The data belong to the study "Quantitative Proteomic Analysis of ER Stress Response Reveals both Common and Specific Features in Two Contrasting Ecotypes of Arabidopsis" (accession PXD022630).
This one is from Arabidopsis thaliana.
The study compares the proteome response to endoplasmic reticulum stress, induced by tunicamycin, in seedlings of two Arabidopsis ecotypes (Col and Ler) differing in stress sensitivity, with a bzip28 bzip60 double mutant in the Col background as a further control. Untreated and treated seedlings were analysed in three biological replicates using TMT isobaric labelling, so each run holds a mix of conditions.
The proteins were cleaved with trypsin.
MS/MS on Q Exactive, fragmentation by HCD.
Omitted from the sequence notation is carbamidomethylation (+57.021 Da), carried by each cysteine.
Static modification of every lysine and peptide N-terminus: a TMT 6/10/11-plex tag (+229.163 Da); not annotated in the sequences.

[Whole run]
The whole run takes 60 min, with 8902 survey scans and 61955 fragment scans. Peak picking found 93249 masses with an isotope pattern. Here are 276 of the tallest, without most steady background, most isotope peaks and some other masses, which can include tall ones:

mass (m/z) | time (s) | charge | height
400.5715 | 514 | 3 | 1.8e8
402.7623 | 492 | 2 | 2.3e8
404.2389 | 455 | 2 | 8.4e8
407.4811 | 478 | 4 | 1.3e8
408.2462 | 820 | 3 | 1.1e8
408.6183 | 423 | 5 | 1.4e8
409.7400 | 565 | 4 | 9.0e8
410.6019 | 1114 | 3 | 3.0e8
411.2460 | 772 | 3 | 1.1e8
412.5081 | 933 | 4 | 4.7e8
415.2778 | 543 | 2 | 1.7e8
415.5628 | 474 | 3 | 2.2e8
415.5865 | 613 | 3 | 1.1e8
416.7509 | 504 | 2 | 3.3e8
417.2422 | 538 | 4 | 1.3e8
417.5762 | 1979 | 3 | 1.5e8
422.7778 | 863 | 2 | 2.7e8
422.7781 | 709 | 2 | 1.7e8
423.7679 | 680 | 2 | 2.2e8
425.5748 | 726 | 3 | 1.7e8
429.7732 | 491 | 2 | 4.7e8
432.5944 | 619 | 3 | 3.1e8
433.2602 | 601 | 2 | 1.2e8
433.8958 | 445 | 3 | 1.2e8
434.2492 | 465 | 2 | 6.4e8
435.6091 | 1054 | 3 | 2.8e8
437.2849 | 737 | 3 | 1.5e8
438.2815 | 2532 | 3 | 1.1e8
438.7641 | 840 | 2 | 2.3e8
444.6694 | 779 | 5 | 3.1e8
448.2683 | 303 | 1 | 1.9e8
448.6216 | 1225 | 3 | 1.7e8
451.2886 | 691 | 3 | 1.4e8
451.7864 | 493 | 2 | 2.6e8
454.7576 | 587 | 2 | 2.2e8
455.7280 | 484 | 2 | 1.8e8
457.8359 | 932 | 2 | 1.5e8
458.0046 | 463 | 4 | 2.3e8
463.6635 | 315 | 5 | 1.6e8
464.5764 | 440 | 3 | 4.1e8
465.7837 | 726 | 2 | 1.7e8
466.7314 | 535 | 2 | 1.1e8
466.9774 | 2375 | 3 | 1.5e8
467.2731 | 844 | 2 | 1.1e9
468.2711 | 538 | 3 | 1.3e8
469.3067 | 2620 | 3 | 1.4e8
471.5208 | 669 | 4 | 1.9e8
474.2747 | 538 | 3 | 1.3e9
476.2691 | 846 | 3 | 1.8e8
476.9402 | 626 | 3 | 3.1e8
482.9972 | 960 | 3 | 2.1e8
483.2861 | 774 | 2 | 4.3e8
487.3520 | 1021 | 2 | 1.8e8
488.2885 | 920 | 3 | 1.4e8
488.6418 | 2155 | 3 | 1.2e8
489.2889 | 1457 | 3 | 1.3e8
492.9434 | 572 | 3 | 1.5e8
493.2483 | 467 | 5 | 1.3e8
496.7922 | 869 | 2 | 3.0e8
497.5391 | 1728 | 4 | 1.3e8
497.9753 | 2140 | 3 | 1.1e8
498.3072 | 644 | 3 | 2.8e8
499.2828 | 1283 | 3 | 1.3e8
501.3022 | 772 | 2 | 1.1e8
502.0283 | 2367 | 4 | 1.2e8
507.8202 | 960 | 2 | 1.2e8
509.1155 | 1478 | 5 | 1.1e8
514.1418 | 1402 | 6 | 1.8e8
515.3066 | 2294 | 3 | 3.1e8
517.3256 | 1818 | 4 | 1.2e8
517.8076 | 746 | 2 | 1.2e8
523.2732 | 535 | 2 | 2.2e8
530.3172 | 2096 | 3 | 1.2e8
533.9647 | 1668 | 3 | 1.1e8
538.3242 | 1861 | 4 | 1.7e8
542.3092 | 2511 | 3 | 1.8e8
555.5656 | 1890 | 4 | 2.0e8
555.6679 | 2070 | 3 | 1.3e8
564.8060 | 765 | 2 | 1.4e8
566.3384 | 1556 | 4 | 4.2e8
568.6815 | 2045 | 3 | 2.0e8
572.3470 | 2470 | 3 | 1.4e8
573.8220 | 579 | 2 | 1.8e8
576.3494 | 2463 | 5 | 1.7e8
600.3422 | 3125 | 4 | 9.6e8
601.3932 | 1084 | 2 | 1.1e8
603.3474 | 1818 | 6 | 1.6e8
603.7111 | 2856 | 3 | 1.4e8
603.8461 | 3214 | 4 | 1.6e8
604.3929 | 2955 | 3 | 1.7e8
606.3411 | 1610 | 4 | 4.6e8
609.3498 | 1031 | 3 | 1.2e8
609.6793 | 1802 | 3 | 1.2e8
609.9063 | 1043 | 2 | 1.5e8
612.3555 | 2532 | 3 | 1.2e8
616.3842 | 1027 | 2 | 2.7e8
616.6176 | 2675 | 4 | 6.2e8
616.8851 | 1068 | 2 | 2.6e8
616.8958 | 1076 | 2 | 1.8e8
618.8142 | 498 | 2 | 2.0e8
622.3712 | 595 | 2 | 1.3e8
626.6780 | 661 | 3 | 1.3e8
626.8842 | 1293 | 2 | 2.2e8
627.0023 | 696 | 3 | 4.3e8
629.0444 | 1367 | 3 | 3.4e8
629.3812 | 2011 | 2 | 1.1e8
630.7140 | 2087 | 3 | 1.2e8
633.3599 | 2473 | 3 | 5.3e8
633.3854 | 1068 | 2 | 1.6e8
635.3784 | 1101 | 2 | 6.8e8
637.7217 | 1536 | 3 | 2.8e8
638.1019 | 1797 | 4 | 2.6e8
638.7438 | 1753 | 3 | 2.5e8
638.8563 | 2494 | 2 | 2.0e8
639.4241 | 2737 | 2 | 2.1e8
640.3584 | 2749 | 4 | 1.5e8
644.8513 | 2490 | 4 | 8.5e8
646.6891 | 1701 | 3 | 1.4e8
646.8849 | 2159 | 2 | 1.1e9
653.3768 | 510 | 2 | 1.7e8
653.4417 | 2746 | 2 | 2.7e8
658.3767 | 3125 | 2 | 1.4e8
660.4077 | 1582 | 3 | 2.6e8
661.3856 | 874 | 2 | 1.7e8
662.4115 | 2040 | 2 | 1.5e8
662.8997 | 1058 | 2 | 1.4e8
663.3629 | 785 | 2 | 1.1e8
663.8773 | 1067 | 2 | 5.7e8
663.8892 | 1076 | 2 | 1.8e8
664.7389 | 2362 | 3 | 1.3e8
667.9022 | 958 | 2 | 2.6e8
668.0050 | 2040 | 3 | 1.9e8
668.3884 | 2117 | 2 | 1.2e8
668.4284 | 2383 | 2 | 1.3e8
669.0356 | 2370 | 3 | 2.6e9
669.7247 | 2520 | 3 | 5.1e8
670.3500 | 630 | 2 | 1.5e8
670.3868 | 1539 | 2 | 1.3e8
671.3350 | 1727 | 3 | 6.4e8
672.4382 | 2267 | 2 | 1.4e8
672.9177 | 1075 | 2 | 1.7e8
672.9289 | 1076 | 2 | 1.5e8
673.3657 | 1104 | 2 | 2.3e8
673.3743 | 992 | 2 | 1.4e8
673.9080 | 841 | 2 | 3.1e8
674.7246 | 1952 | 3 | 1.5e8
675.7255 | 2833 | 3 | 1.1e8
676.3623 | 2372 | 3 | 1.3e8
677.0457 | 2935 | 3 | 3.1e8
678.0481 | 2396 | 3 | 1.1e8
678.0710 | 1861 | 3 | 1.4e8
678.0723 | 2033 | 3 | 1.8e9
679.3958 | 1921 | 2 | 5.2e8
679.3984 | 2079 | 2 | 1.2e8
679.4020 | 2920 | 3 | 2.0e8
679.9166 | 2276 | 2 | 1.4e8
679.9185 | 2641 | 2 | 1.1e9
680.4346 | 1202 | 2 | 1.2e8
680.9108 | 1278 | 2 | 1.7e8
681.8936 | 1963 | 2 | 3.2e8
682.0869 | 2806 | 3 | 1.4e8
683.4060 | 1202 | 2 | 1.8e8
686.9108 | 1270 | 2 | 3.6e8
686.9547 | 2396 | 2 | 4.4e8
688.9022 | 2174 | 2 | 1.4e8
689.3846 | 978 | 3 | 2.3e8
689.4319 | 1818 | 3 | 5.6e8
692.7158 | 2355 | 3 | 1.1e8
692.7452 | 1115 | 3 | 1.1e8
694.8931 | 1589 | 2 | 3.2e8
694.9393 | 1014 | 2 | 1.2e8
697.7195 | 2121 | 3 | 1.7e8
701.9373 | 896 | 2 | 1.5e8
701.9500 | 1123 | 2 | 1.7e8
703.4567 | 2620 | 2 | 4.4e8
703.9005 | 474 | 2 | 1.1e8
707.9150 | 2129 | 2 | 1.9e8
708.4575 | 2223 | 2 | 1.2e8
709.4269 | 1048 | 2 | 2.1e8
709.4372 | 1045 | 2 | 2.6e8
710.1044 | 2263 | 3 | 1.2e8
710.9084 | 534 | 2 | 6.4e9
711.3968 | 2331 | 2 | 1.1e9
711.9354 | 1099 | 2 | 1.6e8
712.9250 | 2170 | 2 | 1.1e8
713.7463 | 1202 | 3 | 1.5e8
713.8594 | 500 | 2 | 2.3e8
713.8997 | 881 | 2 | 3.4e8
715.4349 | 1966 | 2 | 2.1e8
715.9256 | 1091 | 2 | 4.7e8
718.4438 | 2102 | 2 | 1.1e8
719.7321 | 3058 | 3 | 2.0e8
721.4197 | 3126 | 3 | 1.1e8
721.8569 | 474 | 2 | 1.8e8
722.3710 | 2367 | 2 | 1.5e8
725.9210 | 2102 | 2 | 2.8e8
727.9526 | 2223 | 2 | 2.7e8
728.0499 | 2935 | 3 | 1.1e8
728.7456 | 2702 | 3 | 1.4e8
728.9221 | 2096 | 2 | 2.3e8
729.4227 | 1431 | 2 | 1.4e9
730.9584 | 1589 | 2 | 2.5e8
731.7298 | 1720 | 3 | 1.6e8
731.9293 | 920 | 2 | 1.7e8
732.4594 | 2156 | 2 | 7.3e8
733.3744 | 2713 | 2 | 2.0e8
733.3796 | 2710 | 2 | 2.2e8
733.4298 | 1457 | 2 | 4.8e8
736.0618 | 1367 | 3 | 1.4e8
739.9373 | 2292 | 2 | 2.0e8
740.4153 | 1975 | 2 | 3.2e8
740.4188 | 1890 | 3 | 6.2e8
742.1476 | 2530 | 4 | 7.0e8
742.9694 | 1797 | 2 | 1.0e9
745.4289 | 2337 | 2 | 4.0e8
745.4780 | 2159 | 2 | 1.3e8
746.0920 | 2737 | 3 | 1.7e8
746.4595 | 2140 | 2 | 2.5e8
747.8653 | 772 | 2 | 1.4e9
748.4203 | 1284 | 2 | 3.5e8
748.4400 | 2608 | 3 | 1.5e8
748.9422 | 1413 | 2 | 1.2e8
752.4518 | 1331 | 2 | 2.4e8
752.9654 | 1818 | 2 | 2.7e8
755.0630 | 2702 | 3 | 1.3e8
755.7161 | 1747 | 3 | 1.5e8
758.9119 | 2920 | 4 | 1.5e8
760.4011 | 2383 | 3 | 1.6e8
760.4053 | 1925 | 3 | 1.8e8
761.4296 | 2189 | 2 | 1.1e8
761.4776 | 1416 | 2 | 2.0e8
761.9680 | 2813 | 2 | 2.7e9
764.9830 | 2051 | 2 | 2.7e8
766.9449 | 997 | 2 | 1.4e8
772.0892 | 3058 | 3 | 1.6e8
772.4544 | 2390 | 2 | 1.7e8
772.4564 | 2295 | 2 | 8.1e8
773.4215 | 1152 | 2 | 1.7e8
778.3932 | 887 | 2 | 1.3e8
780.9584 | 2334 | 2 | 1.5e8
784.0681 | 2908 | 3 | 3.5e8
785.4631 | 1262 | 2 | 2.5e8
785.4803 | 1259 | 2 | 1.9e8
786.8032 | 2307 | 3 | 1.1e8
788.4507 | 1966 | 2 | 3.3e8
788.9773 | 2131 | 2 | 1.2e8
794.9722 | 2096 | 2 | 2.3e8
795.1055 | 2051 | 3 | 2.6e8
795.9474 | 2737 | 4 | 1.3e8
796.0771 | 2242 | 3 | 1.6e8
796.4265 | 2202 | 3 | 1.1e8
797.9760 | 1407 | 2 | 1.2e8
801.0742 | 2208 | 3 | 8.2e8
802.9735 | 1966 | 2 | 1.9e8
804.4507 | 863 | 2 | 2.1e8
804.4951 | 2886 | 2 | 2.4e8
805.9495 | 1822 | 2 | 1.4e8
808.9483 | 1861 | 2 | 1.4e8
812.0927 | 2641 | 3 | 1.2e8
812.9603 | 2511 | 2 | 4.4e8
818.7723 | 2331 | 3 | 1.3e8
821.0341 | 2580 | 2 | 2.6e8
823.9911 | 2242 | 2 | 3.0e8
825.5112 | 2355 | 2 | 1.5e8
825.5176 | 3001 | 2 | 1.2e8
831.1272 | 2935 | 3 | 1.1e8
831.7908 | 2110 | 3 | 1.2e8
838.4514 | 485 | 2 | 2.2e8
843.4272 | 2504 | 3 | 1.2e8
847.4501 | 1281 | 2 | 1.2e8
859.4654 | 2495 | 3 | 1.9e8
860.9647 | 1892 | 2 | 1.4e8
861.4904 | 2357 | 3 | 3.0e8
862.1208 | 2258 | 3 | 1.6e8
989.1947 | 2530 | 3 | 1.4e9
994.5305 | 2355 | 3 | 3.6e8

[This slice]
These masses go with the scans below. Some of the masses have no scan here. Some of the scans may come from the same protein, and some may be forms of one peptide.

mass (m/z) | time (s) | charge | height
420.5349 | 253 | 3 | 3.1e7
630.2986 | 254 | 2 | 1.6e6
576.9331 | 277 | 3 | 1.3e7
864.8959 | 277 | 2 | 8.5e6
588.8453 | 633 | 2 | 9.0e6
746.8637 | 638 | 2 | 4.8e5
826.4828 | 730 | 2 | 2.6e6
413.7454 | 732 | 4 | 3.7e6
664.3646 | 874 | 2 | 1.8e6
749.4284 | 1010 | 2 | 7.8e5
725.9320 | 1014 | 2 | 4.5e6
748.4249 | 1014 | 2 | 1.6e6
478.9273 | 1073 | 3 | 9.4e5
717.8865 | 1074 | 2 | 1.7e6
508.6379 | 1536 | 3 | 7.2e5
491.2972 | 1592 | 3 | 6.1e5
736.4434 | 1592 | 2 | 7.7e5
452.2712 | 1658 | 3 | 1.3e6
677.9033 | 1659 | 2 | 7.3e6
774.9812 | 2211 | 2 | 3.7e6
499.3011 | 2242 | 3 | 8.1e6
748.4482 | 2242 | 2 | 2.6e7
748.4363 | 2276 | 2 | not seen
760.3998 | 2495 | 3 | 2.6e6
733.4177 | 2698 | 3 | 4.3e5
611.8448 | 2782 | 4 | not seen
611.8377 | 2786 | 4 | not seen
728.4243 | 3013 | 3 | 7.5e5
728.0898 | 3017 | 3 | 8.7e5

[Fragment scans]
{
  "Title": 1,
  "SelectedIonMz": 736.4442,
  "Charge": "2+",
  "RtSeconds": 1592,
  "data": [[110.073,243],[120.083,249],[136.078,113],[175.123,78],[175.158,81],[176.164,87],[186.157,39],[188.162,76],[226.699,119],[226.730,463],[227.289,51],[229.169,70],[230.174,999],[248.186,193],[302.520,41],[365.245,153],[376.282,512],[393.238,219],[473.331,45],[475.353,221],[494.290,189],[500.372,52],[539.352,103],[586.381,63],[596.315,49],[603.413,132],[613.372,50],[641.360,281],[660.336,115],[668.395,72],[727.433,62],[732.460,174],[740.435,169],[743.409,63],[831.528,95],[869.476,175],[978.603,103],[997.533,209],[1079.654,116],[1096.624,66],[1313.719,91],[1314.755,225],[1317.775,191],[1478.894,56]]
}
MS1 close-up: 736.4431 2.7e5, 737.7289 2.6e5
Peptide: YTFVEQVK, probability 99%
Peak labels: immonium F = 120.08 | immonium Y = 136.08 | whole tag = 230.17 | a_1 = 365.25 | y_1 = 376.28 | b_1 = 393.24 | y_2 = 475.35 | b_2 = 494.29 | y_3-NH3 = 586.38 | y_3 = 603.41 | a_3 = 613.37 | b_3 = 641.36 | precursor-H2O^2 = 727.43 | y_4 = 732.46 | b_4 = 740.44 | y_5 = 831.53 | b_5 = 869.48 | y_6 = 978.60 | b_6 = 997.53 | y_7 = 1079.65

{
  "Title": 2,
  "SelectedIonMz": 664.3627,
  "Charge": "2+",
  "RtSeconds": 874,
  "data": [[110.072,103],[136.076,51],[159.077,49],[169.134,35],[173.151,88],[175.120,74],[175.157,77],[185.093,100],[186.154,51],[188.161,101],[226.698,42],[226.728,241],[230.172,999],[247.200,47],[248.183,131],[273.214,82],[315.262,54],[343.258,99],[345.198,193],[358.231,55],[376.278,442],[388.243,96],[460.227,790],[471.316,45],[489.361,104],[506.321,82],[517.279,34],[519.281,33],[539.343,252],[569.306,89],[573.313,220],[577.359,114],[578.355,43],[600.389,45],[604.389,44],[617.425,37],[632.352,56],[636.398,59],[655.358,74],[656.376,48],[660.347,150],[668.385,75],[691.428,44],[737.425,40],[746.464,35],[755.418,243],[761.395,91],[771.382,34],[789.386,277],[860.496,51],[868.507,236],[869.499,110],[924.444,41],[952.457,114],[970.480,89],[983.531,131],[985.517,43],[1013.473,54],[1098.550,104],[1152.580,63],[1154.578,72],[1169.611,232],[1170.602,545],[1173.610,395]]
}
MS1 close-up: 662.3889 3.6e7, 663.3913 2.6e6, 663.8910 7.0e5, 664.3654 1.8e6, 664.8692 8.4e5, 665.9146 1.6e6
Peptide: DDISEYK, probability 90%
Peak labels: immonium Y = 136.08 | whole tag = 230.17 | b_1 = 345.20 | y_1 = 376.28 | b_2 = 460.23 | y_2 = 539.34 | b_3 = 573.31 | a_4 = 632.35 | precursor-H2O^2 = 655.36 | b_4 = 660.35 | y_3 = 668.39 | y_4 = 755.42 | a_5 = 761.40 | b_5-H2O = 771.38 | b_5 = 789.39 | y_5 = 868.51 | y_5 M+1 = 869.50 | b_6 = 952.46 | y_6 = 983.53

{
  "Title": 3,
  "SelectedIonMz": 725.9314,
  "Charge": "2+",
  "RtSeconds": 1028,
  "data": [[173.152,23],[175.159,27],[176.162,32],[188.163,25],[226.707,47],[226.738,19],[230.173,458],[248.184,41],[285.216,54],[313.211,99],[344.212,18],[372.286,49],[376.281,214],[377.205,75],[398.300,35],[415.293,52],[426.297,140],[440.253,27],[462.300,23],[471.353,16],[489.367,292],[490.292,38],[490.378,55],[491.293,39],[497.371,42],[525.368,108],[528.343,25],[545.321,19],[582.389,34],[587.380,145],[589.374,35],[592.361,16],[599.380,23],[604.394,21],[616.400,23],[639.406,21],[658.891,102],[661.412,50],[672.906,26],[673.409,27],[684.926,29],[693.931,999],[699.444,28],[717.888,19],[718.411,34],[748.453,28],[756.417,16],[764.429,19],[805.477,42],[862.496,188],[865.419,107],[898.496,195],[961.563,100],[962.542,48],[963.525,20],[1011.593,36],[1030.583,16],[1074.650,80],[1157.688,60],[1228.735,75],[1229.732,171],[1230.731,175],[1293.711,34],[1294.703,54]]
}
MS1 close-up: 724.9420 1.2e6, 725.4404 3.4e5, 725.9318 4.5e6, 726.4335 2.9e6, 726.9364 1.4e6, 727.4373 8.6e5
Peptide: M[Oxidation]LVGGSGDIK, probability 99%
Peak labels: whole tag = 230.17 | y_1 = 376.28 | b_1 = 377.21 | b_2-CH4SO = 426.30 | a_2 = 462.30 | y_2-H2O = 471.35 | y_2 = 489.37 | b_2 = 490.29 | y_2 M+1 = 490.38 | b_3-CH4SO = 525.37 | b_4-CH4SO = 582.39 | b_3 = 589.37 | y_3 = 604.39 | b_5-CH4SO = 639.41 | y_4 = 661.41 | precursor-CH4SO^2 = 693.93 | y_5 = 748.45 | y_6 = 805.48 | y_7 = 862.50 | b_8-CH4SO = 898.50 | y_8 = 961.56 | b_9-CH4SO = 1011.59 | y_9 = 1074.65

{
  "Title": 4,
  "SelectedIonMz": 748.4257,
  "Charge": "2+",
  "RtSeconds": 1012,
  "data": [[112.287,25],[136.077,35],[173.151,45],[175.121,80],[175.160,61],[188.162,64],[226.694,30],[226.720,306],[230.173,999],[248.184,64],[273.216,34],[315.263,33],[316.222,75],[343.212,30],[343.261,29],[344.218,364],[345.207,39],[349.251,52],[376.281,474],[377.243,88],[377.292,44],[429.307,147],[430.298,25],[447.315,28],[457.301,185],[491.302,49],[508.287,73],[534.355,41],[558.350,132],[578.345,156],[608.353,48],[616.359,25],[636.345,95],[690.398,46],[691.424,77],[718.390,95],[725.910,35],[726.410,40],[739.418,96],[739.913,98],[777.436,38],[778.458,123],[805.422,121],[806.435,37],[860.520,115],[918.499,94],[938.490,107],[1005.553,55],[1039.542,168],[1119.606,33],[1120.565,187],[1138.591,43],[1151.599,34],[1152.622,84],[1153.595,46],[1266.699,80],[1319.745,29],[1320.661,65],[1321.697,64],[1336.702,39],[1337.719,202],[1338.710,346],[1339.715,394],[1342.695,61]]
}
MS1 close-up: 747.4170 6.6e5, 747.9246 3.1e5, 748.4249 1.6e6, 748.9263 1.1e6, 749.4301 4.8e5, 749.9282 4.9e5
Peptide: NITCSLSDK, probability 99%
Peak labels: whole tag = 230.17 | a_1 = 316.22 | b_1 = 344.22 | y_1 = 376.28 | a_2 = 429.31 | b_2 = 457.30 | y_2 = 491.30 | b_3 = 558.35 | y_3 = 578.35 | a_4 = 690.40 | y_4 = 691.42 | b_4 = 718.39 | precursor-H2O^2 = 739.42 | precursor-NH3^2 = 739.91 | y_5 = 778.46 | b_5 = 805.42 | b_5 M+1 = 806.44 | b_6 = 918.50 | y_6 = 938.49 | b_7 = 1005.55 | y_7 = 1039.54 | b_8 = 1120.57 | y_8 = 1152.62

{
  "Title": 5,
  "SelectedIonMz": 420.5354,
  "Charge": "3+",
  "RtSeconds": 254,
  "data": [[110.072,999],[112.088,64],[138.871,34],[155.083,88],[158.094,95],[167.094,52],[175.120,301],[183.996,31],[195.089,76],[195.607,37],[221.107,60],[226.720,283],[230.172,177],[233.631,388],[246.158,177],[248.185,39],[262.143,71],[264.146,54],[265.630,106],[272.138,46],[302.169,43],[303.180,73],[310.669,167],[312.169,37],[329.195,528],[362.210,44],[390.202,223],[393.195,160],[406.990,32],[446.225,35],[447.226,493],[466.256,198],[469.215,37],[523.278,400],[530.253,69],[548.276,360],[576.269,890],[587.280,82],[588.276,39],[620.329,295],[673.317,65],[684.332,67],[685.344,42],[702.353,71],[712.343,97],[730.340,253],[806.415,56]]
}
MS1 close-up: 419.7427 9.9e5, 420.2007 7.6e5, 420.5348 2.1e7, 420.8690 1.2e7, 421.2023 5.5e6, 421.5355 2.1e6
Peptide: CGEPGHM[Oxidation]AR, probability 99%
Peak labels: immonium H = 110.07 | immonium R-NH3 = 112.09 | PG internal = 155.08 | y_1-NH3 = 158.09 | GH-CO internal = 167.09 | y_1 = 175.12 | GH internal = 195.09 | whole tag = 230.17 | y_4-CH4SO^2 = 233.63 | y_2 = 246.16 | y_4^2 = 265.63 | y_3-CH4SO = 329.20 | a_1 = 362.21 | b_1 = 390.20 | y_3 = 393.20 | b_2 = 447.23 | y_4-CH4SO = 466.26 | y_5-CH4SO = 523.28 | y_4 = 530.25 | a_3 = 548.28 | b_3 = 576.27 | y_5 = 587.28 | y_5 M+1 = 588.28 | y_6-CH4SO = 620.33 | b_4 = 673.32 | y_6 = 684.33 | y_6 M+1 = 685.34 | a_5 = 702.35 | b_5-H2O = 712.34 | b_5 = 730.34

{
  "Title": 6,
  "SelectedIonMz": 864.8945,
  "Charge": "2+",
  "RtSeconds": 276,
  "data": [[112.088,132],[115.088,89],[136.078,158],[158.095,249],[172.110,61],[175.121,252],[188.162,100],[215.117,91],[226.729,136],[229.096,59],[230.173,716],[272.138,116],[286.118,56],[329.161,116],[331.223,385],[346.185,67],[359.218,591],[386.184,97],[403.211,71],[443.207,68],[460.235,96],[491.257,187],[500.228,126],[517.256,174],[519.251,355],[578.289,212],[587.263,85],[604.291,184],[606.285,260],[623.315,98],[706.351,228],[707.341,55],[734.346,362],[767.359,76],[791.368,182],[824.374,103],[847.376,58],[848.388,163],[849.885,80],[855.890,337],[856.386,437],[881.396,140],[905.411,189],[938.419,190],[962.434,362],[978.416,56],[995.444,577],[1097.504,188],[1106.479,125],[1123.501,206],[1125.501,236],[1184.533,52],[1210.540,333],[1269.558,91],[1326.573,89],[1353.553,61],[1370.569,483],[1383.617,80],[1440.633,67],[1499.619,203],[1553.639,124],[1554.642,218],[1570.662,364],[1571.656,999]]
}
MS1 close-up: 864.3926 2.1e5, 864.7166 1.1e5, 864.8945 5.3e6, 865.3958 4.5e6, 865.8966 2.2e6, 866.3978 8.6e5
Peptide: ECSQGGGGYSGGGGGGR, probability 99%
Peak labels: immonium R-NH3 = 112.09 | immonium Y = 136.08 | y_1-NH3 = 158.10 | y_1 = 175.12 | y_2-NH3 = 215.12 | GGGG internal = 229.10 | whole tag = 230.17 | y_3-NH3 = 272.14 | y_4-NH3 = 329.16 | a_1 = 331.22 | y_4 = 346.19 | b_1 = 359.22 | y_5-NH3 = 386.18 | y_5 = 403.21 | y_6-NH3 = 443.21 | y_6 = 460.24 | a_2 = 491.26 | y_7-NH3 = 500.23 | y_7 = 517.26 | b_2 = 519.25 | a_3 = 578.29 | y_8-NH3 = 587.26 | y_8 = 604.29 | b_3 = 606.29 | a_4 = 706.35 | b_4 = 734.35 | y_9 = 767.36 | b_5 = 791.37 | y_10 = 824.37 | b_6 = 848.39 | precursor-H2O^2 = 855.89 | precursor-NH3^2 = 856.39 | y_11 = 881.40 | b_7 = 905.41 | y_12 = 938.42 | b_8 = 962.43 | y_13-NH3 = 978.42 | y_13 = 995.44 | a_9 = 1097.50 | y_14-NH3 = 1106.48 | y_14 = 1123.50 | b_9 = 1125.50 | y_15 = 1210.54 | b_11 = 1269.56 | b_12 = 1326.57 | y_16-NH3 = 1353.55 | y_16 = 1370.57 | b_13 = 1383.62 | b_14 = 1440.63

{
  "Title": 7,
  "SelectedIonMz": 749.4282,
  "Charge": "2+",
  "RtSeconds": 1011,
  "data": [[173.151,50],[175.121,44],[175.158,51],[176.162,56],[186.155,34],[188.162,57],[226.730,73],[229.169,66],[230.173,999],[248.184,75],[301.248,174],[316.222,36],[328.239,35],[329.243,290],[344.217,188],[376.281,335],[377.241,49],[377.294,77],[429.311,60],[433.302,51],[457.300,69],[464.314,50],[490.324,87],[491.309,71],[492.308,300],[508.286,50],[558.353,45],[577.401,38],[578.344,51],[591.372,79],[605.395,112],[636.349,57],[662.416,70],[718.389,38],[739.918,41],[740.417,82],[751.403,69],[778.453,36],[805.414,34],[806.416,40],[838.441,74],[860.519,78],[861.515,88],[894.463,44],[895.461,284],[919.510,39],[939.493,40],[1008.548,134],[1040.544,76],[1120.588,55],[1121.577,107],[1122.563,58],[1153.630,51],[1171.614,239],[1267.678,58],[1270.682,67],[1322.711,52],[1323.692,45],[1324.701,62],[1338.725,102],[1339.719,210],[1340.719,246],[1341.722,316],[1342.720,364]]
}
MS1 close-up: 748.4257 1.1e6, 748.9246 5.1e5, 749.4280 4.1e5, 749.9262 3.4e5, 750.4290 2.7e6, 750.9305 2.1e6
Peptide: NITCSLSDK at M+2, probability 90%
Peak labels: whole tag = 230.17 | a_1 = 316.22 | b_1 = 344.22 | y_1 = 376.28 | a_2 = 429.31 | b_2 = 457.30 | y_2 = 491.31 | b_3 = 558.35 | y_3 = 578.34 | b_4 = 718.39 | precursor-NH3^2 = 739.92 | precursor-NH3^2 M+1 = 740.42 | y_5 = 778.45 | b_5 = 805.41 | b_5 M+1 = 806.42 | b_8 = 1120.59 | b_8 M+1 = 1121.58 | b_8 M+2 = 1122.56

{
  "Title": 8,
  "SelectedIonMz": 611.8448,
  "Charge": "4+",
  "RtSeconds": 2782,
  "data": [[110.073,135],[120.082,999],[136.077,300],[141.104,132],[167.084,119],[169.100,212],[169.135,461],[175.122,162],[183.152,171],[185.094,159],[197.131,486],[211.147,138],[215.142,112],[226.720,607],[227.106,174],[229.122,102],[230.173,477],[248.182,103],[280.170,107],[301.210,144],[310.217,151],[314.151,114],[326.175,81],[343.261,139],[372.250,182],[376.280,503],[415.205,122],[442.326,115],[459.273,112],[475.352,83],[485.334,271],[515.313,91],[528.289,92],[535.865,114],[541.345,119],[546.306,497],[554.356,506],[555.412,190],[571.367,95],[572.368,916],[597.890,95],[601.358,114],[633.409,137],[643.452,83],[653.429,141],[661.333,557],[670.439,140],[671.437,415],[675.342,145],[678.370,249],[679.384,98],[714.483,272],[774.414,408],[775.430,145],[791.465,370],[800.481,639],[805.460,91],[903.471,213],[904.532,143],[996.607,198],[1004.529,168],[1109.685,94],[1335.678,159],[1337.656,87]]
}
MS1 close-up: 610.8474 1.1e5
Peptide: AALSVEPVLPSFTEIDSGNLR, probability 99%
Peak labels: immonium F = 120.08 | PS-H2O internal = 167.08 | PV-CO internal = 169.14 | y_1 = 175.12 | LP-CO internal = 183.15 | PS internal = 185.09 | PV internal = 197.13 | LP internal = 211.15 | EP internal = 227.11 | VE internal = 229.12 | whole tag = 230.17 | b_1 = 301.21 | PVL internal = 310.22 | VEP internal = 326.18 | b_2 = 372.25 | y_4 = 459.27 | b_3 = 485.33 | y_5-H2O = 528.29 | y_5 = 546.31 | b_4-H2O = 554.36 | b_4 = 572.37 | b_5-H2O = 653.43 | y_6 = 661.33 | b_5 = 671.44 | PSFTEI internal = 675.34 | y_7 = 774.41 | y_7 M+1 = 775.43 | b_6 = 800.48 | y_8 = 903.47 | b_8 = 996.61 | b_9 = 1109.69 | y_12 = 1335.68

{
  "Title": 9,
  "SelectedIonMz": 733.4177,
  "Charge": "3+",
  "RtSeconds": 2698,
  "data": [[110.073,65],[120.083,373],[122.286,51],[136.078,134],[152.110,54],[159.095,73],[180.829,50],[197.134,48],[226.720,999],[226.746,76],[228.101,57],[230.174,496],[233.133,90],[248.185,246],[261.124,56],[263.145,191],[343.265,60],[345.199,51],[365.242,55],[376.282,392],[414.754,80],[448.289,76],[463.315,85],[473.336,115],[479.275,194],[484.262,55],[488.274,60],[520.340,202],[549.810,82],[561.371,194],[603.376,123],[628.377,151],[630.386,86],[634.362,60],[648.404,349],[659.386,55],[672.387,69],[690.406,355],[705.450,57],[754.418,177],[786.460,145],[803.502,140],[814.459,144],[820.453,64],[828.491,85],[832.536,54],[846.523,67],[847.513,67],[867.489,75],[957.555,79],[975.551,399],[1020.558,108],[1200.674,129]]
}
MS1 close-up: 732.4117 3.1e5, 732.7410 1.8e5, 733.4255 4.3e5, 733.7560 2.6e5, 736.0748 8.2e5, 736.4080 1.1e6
Peptide: FALSPTEVGSLISM[Oxidation]GSK, probability 99%
Peak labels: immonium F = 120.08 | whole tag = 230.17 | y_1 = 376.28 | b_2 = 448.29 | y_2 = 463.32 | y_3 = 520.34 | b_3 = 561.37 | y_4-CH4SO = 603.38 | b_4-H2O = 630.39 | b_4 = 648.40 | y_5-CH4SO = 690.41 | y_5 = 754.42 | y_6-CH4SO = 803.50 | b_6-H2O = 828.49 | b_6 = 846.52 | b_6 M+1 = 847.51 | y_6 = 867.49 | b_7-H2O = 957.56 | b_7 = 975.55 | b_10-H2O = 1200.67

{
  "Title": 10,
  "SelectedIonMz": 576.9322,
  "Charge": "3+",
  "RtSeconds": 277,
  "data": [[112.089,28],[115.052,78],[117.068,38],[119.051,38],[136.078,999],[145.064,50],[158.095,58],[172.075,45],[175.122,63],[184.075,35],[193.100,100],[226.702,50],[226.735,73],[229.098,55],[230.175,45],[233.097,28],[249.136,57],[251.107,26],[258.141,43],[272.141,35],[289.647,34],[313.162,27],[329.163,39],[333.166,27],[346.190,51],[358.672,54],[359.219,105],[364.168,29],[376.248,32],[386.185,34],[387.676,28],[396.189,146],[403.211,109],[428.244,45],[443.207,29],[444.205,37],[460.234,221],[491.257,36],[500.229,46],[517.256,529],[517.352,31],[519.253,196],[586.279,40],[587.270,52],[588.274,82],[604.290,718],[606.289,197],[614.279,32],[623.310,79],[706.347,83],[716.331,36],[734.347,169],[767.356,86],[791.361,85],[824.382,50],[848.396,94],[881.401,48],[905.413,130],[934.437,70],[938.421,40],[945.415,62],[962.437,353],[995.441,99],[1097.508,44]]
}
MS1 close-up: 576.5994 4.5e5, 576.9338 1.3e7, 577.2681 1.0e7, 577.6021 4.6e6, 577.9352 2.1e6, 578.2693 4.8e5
The same neutral mass as scan 6, at another charge and at about the same time. Recurring here: that scan's y_6, y_7, y_8, y_9, y_10, y_11, y_12 and y_13.
Peptide: ECSQGGGGYSGGGGGGR, probability 99%
Peak labels: immonium R-NH3 = 112.09 | GG internal = 115.05 | SG-CO internal = 117.07 | immonium Y = 136.08 | SG internal = 145.06 | y_1-NH3 = 158.10 | GGG internal = 172.08 | y_1 = 175.12 | GGGG internal = 229.10 | whole tag = 230.18 | YS-H2O internal = 233.10 | YS internal = 251.11 | y_3-NH3 = 272.14 | y_4-NH3 = 329.16 | y_4 = 346.19 | b_1 = 359.22 | y_5-NH3 = 386.19 | y_5 = 403.21 | y_6-NH3 = 443.21 | y_6 = 460.23 | a_2 = 491.26 | y_7-NH3 = 500.23 | y_7 = 517.26 | b_2 = 519.25 | y_8-H2O = 586.28 | b_3-H2O = 588.27 | y_8 = 604.29 | b_3 = 606.29 | a_4 = 706.35 | b_4-H2O = 716.33 | b_4 = 734.35 | y_9 = 767.36 | b_5 = 791.36 | y_10 = 824.38 | b_6 = 848.40 | y_11 = 881.40 | b_7 = 905.41 | a_8 = 934.44 | y_12 = 938.42 | b_8-NH3 = 945.42 | b_8 = 962.44 | y_13 = 995.44

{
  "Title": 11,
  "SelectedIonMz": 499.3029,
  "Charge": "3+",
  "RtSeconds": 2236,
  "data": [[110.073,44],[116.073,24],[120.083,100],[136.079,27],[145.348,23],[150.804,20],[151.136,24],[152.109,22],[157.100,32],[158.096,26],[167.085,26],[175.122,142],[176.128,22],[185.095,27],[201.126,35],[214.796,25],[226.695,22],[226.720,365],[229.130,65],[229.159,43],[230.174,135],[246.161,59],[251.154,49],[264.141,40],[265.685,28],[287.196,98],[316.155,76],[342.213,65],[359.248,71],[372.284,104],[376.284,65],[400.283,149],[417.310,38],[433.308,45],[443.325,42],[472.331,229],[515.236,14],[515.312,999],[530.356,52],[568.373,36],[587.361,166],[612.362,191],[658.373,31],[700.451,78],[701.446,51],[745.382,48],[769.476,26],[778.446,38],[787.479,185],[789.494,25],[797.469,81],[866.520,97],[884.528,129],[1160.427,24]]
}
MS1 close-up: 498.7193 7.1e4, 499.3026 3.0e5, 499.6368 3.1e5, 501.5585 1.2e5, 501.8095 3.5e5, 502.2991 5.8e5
Peptide: GIDPPSLDLLAR, probability 99%
Peak labels: PS-CO internal = 157.10 | y_1-NH3 = 158.10 | PS-H2O internal = 167.09 | y_1 = 175.12 | y_1 M+1 = 176.13 | PS internal = 185.10 | SL internal = 201.13 | y_2-NH3 = 229.13 | whole tag = 230.17 | y_2 = 246.16 | b_1 = 287.20 | SLD internal = 316.16 | LDL internal = 342.21 | y_3 = 359.25 | a_2 = 372.28 | b_2 = 400.28 | y_4 = 472.33 | b_3 = 515.31 | y_5 = 587.36 | b_4 = 612.36 | y_6 = 700.45 | y_6 M+1 = 701.45 | y_7-H2O = 769.48 | b_6-H2O = 778.45 | y_7 = 787.48 | y_8-H2O = 866.52 | y_8 = 884.53

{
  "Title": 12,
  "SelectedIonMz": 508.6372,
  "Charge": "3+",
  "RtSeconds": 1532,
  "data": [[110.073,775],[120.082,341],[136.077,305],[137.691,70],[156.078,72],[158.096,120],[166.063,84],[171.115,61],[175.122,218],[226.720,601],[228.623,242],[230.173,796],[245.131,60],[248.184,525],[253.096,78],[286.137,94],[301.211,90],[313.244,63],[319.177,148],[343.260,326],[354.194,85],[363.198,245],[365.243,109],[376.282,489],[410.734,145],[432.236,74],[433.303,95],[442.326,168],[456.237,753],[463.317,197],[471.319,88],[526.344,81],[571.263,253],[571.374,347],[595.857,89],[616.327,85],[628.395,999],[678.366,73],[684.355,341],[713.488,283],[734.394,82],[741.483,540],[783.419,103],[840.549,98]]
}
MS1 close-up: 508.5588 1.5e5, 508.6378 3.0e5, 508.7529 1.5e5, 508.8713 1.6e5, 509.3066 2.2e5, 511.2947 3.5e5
Peptide: LVEGLVLDHGSR, probability 50%; LVEGIVLDHGSR, probability 50%
These differ only by I and L, which have the same mass.
Peak labels, assuming the first: immonium H = 110.07 | y_1-NH3 = 158.10 | GL internal = 171.12 | y_1 = 175.12 | y_4^2 = 228.62 | whole tag = 230.17 | y_2-NH3 = 245.13 | DH internal = 253.10 | y_5^2 = 286.14 | y_3 = 319.18 | b_1 = 343.26 | b_2 = 442.33 | y_4 = 456.24 | y_5 = 571.26 | b_3 = 571.37 | b_4 = 628.40 | y_6 = 684.36 | a_5 = 713.49 | b_5 = 741.48 | y_7 = 783.42 | b_6 = 840.55

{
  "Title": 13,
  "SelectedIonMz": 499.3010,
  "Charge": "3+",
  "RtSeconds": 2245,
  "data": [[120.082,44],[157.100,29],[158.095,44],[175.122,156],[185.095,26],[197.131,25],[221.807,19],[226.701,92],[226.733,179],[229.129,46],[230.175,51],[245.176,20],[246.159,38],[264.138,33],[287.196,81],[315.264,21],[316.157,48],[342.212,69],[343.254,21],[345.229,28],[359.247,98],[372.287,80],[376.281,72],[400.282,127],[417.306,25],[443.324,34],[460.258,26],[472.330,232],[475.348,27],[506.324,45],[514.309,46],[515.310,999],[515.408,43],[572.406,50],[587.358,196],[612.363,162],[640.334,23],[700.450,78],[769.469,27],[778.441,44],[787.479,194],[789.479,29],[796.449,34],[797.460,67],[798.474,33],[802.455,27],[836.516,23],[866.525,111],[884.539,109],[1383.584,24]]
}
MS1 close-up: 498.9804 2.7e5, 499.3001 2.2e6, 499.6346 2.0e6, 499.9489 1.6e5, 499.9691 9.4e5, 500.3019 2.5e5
Same precursor as scan 11 and at about the same time. The peaks in common include that scan's y_1, y_2, y_3, y_4, y_5, y_6, y_7 and y_8.
Peptide: GIDPPSLDLLAR, probability 99%
Peak labels: PS-CO internal = 157.10 | y_1-NH3 = 158.10 | y_1 = 175.12 | PS internal = 185.10 | whole tag = 230.18 | y_2 = 246.16 | b_1 = 287.20 | SLD internal = 316.16 | LDL internal = 342.21 | y_3 = 359.25 | a_2 = 372.29 | b_2 = 400.28 | y_4 = 472.33 | b_3 = 515.31 | y_5 = 587.36 | b_4 = 612.36 | y_6 = 700.45 | y_7-H2O = 769.47 | b_6-H2O = 778.44 | y_7 = 787.48 | b_6 = 796.45 | y_8-H2O = 866.53 | y_8 = 884.54

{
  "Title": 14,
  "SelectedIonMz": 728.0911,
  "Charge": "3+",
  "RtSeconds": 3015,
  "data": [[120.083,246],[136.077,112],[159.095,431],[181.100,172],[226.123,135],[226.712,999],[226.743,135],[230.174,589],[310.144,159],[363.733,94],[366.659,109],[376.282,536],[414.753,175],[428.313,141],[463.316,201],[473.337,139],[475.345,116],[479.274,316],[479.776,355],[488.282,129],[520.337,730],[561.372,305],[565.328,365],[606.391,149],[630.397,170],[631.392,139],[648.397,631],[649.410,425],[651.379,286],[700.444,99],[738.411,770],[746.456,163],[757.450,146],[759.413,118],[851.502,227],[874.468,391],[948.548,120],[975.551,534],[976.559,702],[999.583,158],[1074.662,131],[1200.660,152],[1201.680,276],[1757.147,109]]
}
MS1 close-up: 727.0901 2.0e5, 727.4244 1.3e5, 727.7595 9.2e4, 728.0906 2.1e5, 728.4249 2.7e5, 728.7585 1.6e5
Against scan 9, this peptide measures about 15.98 Da lighter. Shared peaks include scan 9's b_3, b_4, b_7, y_1, y_2 and y_3. Moved by the same mass: scan 9's y_6 to 851.50.
Peptide: FALSPTEVGSLISMGSK, probability 99%
Peak labels: immonium F = 120.08 | whole tag = 230.17 | y_1 = 376.28 | y_2 = 463.32 | y_3 = 520.34 | b_3 = 561.37 | b_4-H2O = 630.40 | b_4-H2O M+1 = 631.39 | b_4 = 648.40 | b_4 M+1 = 649.41 | y_4 = 651.38 | y_5 = 738.41 | y_13-NH3^2 = 759.41 | y_6 = 851.50 | b_7 = 975.55 | b_10-H2O = 1200.66

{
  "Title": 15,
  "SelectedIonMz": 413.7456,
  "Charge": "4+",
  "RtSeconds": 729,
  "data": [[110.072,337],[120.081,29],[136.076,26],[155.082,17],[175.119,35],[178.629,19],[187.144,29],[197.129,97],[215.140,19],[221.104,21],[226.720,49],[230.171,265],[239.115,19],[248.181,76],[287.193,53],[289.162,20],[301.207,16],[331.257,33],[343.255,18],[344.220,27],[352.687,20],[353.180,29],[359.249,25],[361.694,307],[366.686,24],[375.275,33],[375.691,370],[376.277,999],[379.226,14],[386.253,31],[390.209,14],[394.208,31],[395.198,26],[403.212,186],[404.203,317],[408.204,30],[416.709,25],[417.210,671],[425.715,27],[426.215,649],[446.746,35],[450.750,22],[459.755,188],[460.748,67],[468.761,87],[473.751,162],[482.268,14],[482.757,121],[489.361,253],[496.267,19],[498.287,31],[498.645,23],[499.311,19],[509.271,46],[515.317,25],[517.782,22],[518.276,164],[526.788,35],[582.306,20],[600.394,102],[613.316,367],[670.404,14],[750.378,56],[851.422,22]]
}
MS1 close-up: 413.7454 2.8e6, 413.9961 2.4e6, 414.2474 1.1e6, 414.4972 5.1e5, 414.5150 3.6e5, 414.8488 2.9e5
Peptide: GPNDHTIAQIK, probability 99%
Peak labels: immonium H = 110.07 | TI-CO internal = 187.14 | TI-H2O internal = 197.13 | TI internal = 215.14 | HT-H2O internal = 221.10 | whole tag = 230.17 | HT internal = 239.12 | b_1 = 287.19 | y_1-NH3 = 359.25 | b_5-H2O^2 = 366.69 | b_5^2 = 375.69 | y_1 = 376.28 | b_6-H2O^2 = 417.21 | b_6^2 = 426.22 | b_7-H2O^2 = 473.75 | b_7^2 = 482.76 | y_2 = 489.36 | b_3 = 498.29 | b_8-H2O^2 = 509.27 | b_8^2 = 518.28 | b_9^2 = 582.31 | y_3-NH3 = 600.39 | b_4 = 613.32 | b_5 = 750.38 | b_6 = 851.42

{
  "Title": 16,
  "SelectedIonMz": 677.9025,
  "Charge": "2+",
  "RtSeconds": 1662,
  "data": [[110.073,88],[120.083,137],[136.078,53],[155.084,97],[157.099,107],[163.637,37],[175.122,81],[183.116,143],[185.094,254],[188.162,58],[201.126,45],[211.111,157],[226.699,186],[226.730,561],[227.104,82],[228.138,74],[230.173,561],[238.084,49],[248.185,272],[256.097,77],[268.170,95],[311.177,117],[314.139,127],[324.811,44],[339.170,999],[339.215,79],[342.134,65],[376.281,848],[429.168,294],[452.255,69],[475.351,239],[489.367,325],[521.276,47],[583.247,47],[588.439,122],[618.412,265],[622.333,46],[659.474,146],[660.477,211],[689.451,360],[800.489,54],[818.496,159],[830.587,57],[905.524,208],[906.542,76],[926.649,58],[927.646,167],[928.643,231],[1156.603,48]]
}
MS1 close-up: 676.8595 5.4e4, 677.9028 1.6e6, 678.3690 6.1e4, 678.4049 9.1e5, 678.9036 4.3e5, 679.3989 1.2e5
Peptide: YGSEAELK, probability 95%
Peak labels: immonium Y = 136.08 | whole tag = 230.17 | y_1 = 376.28 | y_2 = 489.37 | y_3 = 618.41 | y_4 = 689.45 | y_5-H2O = 800.49 | y_5 = 818.50 | y_6 = 905.52 | y_6 M+1 = 906.54

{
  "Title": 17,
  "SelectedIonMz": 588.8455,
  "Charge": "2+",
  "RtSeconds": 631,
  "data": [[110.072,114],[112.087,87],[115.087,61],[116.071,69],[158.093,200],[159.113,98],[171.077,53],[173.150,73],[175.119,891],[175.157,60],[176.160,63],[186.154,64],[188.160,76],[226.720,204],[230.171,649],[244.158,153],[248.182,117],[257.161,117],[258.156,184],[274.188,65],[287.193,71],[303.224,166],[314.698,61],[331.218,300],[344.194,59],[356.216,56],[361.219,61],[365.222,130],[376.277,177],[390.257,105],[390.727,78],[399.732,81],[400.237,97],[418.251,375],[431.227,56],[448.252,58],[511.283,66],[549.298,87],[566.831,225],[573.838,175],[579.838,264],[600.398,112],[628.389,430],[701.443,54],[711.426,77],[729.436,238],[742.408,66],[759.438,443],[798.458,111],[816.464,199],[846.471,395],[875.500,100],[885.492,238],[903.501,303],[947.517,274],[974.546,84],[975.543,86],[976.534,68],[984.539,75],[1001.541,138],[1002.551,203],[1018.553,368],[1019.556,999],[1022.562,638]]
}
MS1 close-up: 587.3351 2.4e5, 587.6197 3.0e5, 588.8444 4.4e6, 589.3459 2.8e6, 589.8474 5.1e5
Peptide: TSPLTSSVR, probability 99%
Peak labels: immonium R-NH3 = 112.09 | y_1-NH3 = 158.09 | y_1 = 175.12 | whole tag = 230.17 | y_2-NH3 = 257.16 | y_2 = 274.19 | a_1 = 303.22 | b_1 = 331.22 | y_3-NH3 = 344.19 | y_3 = 361.22 | a_2 = 390.26 | b_2-H2O = 400.24 | b_2 = 418.25 | y_4-NH3 = 431.23 | y_4 = 448.25 | y_5 = 549.30 | precursor-H2O^2 = 579.84 | a_4 = 600.40 | b_4 = 628.39 | a_5 = 701.44 | b_5-H2O = 711.43 | b_5 = 729.44 | y_7-NH3 = 742.41 | y_7 = 759.44 | b_6-H2O = 798.46 | b_6 = 816.46 | y_8 = 846.47 | a_7 = 875.50 | b_7-H2O = 885.49 | b_7 = 903.50

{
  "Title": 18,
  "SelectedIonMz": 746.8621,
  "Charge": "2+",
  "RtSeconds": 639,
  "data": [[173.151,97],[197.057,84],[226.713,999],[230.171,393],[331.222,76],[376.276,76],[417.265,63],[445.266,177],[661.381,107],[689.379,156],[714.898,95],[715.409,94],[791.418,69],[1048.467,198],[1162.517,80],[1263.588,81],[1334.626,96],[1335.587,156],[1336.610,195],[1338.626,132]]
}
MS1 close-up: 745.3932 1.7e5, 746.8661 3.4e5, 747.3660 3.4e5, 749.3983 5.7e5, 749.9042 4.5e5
Peptide: TNPFGPNCNSR, probability 80%
Peak labels: whole tag = 230.17 | b_1 = 331.22 | a_2 = 417.27 | b_2 = 445.27 | b_4 = 689.38 | y_9 = 1048.47 | y_10 = 1162.52

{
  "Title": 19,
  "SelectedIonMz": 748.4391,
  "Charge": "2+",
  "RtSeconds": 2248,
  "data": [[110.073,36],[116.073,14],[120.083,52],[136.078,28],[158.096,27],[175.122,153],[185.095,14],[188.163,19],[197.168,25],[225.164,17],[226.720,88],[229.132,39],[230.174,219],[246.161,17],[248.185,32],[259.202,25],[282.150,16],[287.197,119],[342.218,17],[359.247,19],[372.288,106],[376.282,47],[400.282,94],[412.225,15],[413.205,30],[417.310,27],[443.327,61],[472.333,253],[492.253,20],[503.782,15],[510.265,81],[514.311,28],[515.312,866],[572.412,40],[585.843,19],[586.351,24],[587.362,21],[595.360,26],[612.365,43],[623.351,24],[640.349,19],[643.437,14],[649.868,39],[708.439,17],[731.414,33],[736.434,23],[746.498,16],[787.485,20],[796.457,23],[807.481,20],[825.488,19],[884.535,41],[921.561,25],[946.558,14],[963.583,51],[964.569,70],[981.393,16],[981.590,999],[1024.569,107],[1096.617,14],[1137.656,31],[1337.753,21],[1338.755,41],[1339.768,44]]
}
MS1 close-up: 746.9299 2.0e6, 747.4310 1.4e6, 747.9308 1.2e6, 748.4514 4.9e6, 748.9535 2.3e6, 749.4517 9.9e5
Same neutral mass as scan 13, in a different charge state and at about the same time. Recurring here: that scan's b_6, y_1, y_2, y_3, y_4, y_5, y_7 and y_8.
Peptide: GIDPPSLDLLAR, probability 90%
Peak labels: y_1-NH3 = 158.10 | y_1 = 175.12 | PS internal = 185.10 | y_2-NH3 = 229.13 | whole tag = 230.17 | y_2 = 246.16 | a_1 = 259.20 | PPS internal = 282.15 | b_1 = 287.20 | y_3-NH3 = 342.22 | y_3 = 359.25 | a_2 = 372.29 | b_2 = 400.28 | PSLD internal = 413.21 | y_4 = 472.33 | PPSLD internal = 510.27 | b_3 = 515.31 | y_5 = 587.36 | b_4 = 612.37 | PPSLDL internal = 623.35 | y_7 = 787.49 | b_6 = 796.46 | y_8 = 884.54 | y_9-H2O = 963.58 | y_9-NH3 = 964.57 | y_9 = 981.59 | b_8 = 1024.57 | y_10 = 1096.62 | b_9 = 1137.66

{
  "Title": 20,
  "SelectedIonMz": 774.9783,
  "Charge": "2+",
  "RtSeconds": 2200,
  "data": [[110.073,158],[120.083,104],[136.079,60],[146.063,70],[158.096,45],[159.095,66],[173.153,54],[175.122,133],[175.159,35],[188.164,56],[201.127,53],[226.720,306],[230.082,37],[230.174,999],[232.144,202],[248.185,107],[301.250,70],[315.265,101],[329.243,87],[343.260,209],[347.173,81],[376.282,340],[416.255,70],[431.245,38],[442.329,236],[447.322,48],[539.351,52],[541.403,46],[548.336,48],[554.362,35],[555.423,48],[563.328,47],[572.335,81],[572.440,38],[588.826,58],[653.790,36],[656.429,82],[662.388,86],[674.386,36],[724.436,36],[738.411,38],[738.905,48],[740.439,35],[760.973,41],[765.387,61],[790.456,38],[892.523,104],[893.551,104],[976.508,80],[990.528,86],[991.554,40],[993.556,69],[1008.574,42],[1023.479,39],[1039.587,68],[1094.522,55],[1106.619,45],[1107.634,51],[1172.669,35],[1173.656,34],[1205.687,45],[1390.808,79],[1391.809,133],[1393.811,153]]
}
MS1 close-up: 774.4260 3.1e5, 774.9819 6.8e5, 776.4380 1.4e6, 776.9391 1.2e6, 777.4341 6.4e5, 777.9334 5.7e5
Peptide: VLVDGFEIAK, probability 99%
Peak labels: immonium F = 120.08 | whole tag = 230.17 | a_1 = 301.25 | b_1 = 329.24 | y_1 = 376.28 | b_2 = 442.33 | y_2 = 447.32 | b_3 = 541.40 | b_4 = 656.43 | y_6 = 893.55 | y_7-NH3 = 991.55 | y_7 = 1008.57 | y_8 = 1107.63

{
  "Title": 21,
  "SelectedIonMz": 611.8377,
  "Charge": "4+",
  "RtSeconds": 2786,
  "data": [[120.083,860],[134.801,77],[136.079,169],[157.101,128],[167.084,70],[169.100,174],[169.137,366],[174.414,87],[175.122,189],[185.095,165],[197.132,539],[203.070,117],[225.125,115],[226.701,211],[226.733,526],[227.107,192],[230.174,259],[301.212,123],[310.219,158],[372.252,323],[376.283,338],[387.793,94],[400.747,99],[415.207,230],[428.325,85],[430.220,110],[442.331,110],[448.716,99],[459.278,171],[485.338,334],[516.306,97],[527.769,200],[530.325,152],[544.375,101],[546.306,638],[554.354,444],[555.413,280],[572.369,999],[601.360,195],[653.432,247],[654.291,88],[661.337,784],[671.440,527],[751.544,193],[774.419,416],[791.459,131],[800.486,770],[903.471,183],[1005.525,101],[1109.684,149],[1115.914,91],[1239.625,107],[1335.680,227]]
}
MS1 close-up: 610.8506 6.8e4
Same precursor as scan 8 and at about the same time. The peaks in common include that scan's b_9, y_1, y_4, y_5, y_6, y_7, y_8 and y_12.
Peptide: AALSVEPVLPSFTEIDSGNLR, probability 90%
Peak labels: immonium F = 120.08 | PS-CO internal = 157.10 | PS-H2O internal = 167.08 | PV-CO internal = 169.14 | y_1 = 175.12 | PS internal = 185.10 | PV internal = 197.13 | DS internal = 203.07 | EP internal = 227.11 | whole tag = 230.17 | b_1 = 301.21 | PVL internal = 310.22 | b_2 = 372.25 | y_4 = 459.28 | b_3 = 485.34 | a_4 = 544.38 | y_5 = 546.31 | b_4-H2O = 554.35 | b_4 = 572.37 | b_5-H2O = 653.43 | y_6 = 661.34 | b_5 = 671.44 | y_7 = 774.42 | b_6 = 800.49 | y_8 = 903.47 | b_9 = 1109.68 | y_12 = 1335.68

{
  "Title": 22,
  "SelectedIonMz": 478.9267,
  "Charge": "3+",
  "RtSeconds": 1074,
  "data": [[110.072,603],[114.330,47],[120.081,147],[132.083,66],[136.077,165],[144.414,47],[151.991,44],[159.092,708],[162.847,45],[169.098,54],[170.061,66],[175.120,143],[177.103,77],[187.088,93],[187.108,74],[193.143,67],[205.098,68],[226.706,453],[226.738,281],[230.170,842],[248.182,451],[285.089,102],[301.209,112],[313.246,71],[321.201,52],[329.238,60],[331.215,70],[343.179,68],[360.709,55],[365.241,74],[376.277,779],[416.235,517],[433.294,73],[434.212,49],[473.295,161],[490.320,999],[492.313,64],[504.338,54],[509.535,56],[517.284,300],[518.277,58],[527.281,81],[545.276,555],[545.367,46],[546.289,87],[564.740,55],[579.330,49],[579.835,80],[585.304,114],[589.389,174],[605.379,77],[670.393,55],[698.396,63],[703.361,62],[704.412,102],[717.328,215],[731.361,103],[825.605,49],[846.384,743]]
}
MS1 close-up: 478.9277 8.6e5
Peptide: ADEWDVNK, probability 90%
Peak labels: immonium W = 159.09 | whole tag = 230.17 | b_1 = 301.21 | y_1 = 376.28 | b_2 = 416.24 | y_2-NH3 = 473.30 | y_2 = 490.32 | a_3 = 517.28 | b_3 = 545.28 | b_3 M+1 = 546.29 | y_3 = 589.39 | a_4 = 703.36 | y_4 = 704.41 | b_4 = 731.36 | b_5 = 846.38

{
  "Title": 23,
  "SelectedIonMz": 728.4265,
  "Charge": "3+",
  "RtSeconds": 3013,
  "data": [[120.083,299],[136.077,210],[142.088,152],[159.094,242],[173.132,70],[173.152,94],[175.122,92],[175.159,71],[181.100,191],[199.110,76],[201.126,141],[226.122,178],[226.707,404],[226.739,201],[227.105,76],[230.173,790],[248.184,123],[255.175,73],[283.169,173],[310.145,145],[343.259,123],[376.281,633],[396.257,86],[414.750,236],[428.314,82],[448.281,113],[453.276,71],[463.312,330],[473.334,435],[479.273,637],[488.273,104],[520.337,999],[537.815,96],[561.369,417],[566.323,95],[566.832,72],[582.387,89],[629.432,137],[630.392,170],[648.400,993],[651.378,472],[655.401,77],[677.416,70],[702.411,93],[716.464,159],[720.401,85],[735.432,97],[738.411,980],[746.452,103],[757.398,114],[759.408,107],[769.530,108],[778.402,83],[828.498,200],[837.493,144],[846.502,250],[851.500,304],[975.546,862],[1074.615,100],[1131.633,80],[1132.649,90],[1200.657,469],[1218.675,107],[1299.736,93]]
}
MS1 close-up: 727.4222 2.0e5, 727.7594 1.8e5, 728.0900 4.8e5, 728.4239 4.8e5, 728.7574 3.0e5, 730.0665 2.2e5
Peptide: FALSPTEVGSLISMGSK at M+1, probability 99%
Peak labels: immonium F = 120.08 | LS-CO internal = 173.13 | PT-H2O internal = 181.10 | PT internal = 199.11 | LS internal = 201.13 | whole tag = 230.17 | y_1 = 376.28 | b_2 = 448.28 | y_2 = 463.31 | y_3 = 520.34 | b_3 = 561.37 | b_4-H2O = 630.39 | b_4 = 648.40 | y_4 = 651.38 | y_5-H2O = 720.40 | y_5 = 738.41 | b_6-H2O = 828.50 | b_6 = 846.50 | y_6 = 851.50 | b_7 = 975.55 | b_8 = 1074.62 | b_9 = 1131.63 | b_9 M+1 = 1132.65 | b_10-H2O = 1200.66 | b_10 = 1218.68

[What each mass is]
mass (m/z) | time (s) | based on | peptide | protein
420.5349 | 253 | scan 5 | CGEPGHM[Oxidation]AR | CSP4 (or a close relative)
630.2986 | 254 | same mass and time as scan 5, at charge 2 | CGEPGHM[Oxidation]AR | CSP4 (or a close relative)
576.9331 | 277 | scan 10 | ECSQGGGGYSGGGGGGR | CSP4
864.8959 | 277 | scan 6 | ECSQGGGGYSGGGGGGR | CSP4
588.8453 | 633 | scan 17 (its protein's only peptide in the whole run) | TSPLTSSVR | PDF1B (rests on one peptide)
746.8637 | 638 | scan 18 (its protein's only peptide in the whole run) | TNPFGPNCNSR (uncertain) | PILS2, if the peptide is right (rests on one peptide)
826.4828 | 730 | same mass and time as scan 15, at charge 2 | GPNDHTIAQIK | CCT6A (or a close relative)
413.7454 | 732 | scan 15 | GPNDHTIAQIK | CCT6A (or a close relative)
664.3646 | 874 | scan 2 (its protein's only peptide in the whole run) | DDISEYK | GOS12 (rests on one peptide)
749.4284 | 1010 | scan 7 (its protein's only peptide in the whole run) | NITCSLSDK at M+2 | ABCG7 (rests on one peptide)
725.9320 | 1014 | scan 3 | M[Oxidation]LVGGSGDIK | CCT6A (or a close relative)
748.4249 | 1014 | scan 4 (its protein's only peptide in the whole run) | NITCSLSDK | ABCG7 (rests on one peptide)
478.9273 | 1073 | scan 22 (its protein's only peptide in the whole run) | ADEWDVNK | hypothetical protein (A0A384KZ18) (rests on one peptide)
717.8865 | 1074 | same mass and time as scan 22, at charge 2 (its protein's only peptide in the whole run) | ADEWDVNK | hypothetical protein (A0A384KZ18) (rests on one peptide)
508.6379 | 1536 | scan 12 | LVEGLVLDHGSR (I or L uncertain) | CCT6A (or a close relative)
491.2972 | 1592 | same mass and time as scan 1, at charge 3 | YTFVEQVK | CCT6A (or a close relative)
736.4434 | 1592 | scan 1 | YTFVEQVK | CCT6A (or a close relative)
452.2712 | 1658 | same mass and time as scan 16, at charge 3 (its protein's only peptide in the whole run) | YGSEAELK | AMY1 (rests on one peptide)
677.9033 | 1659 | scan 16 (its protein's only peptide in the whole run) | YGSEAELK | AMY1 (rests on one peptide)
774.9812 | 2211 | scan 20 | VLVDGFEIAK | CCT6A (or a close relative)
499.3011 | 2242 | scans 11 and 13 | GIDPPSLDLLAR | CCT6A (or a close relative)
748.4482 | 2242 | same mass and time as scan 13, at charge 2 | GIDPPSLDLLAR | CCT6A (or a close relative)
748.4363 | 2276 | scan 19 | GIDPPSLDLLAR | CCT6A (or a close relative)
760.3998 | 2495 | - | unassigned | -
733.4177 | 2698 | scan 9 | FALSPTEVGSLISM[Oxidation]GSK | WHY2
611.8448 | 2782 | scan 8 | AALSVEPVLPSFTEIDSGNLR | WHY2
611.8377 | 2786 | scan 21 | AALSVEPVLPSFTEIDSGNLR | WHY2
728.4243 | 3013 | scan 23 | FALSPTEVGSLISMGSK at M+1 | WHY2
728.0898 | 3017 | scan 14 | FALSPTEVGSLISMGSK | WHY2

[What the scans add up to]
- Scans 1, 3, 11, 12, 13, 15, 19 and 20: 6 peptides of T-complex protein 1 subunit zeta 1 (CCT6A, Q9M888). These scans cover residues 45-54, 117-126, 209-220, 299-310, 363-370 and 381-391 of its 535 residues. Each could also come from a close relative.
- Scans 5, 6 and 10: 2 peptides of Cold shock domain-containing protein 4 (CSP4, Q38896). These scans cover residues 141-166 of its 201 residues. 1 of the peptides could also come from a close relative.
- Scans 8, 9, 14, 21 and 23: 2 peptides of Single-stranded DNA-binding protein WHY2, mitochondrial (WHY2, Q8VYF7). These scans cover residues 65-85 and 113-129 of its 238 residues.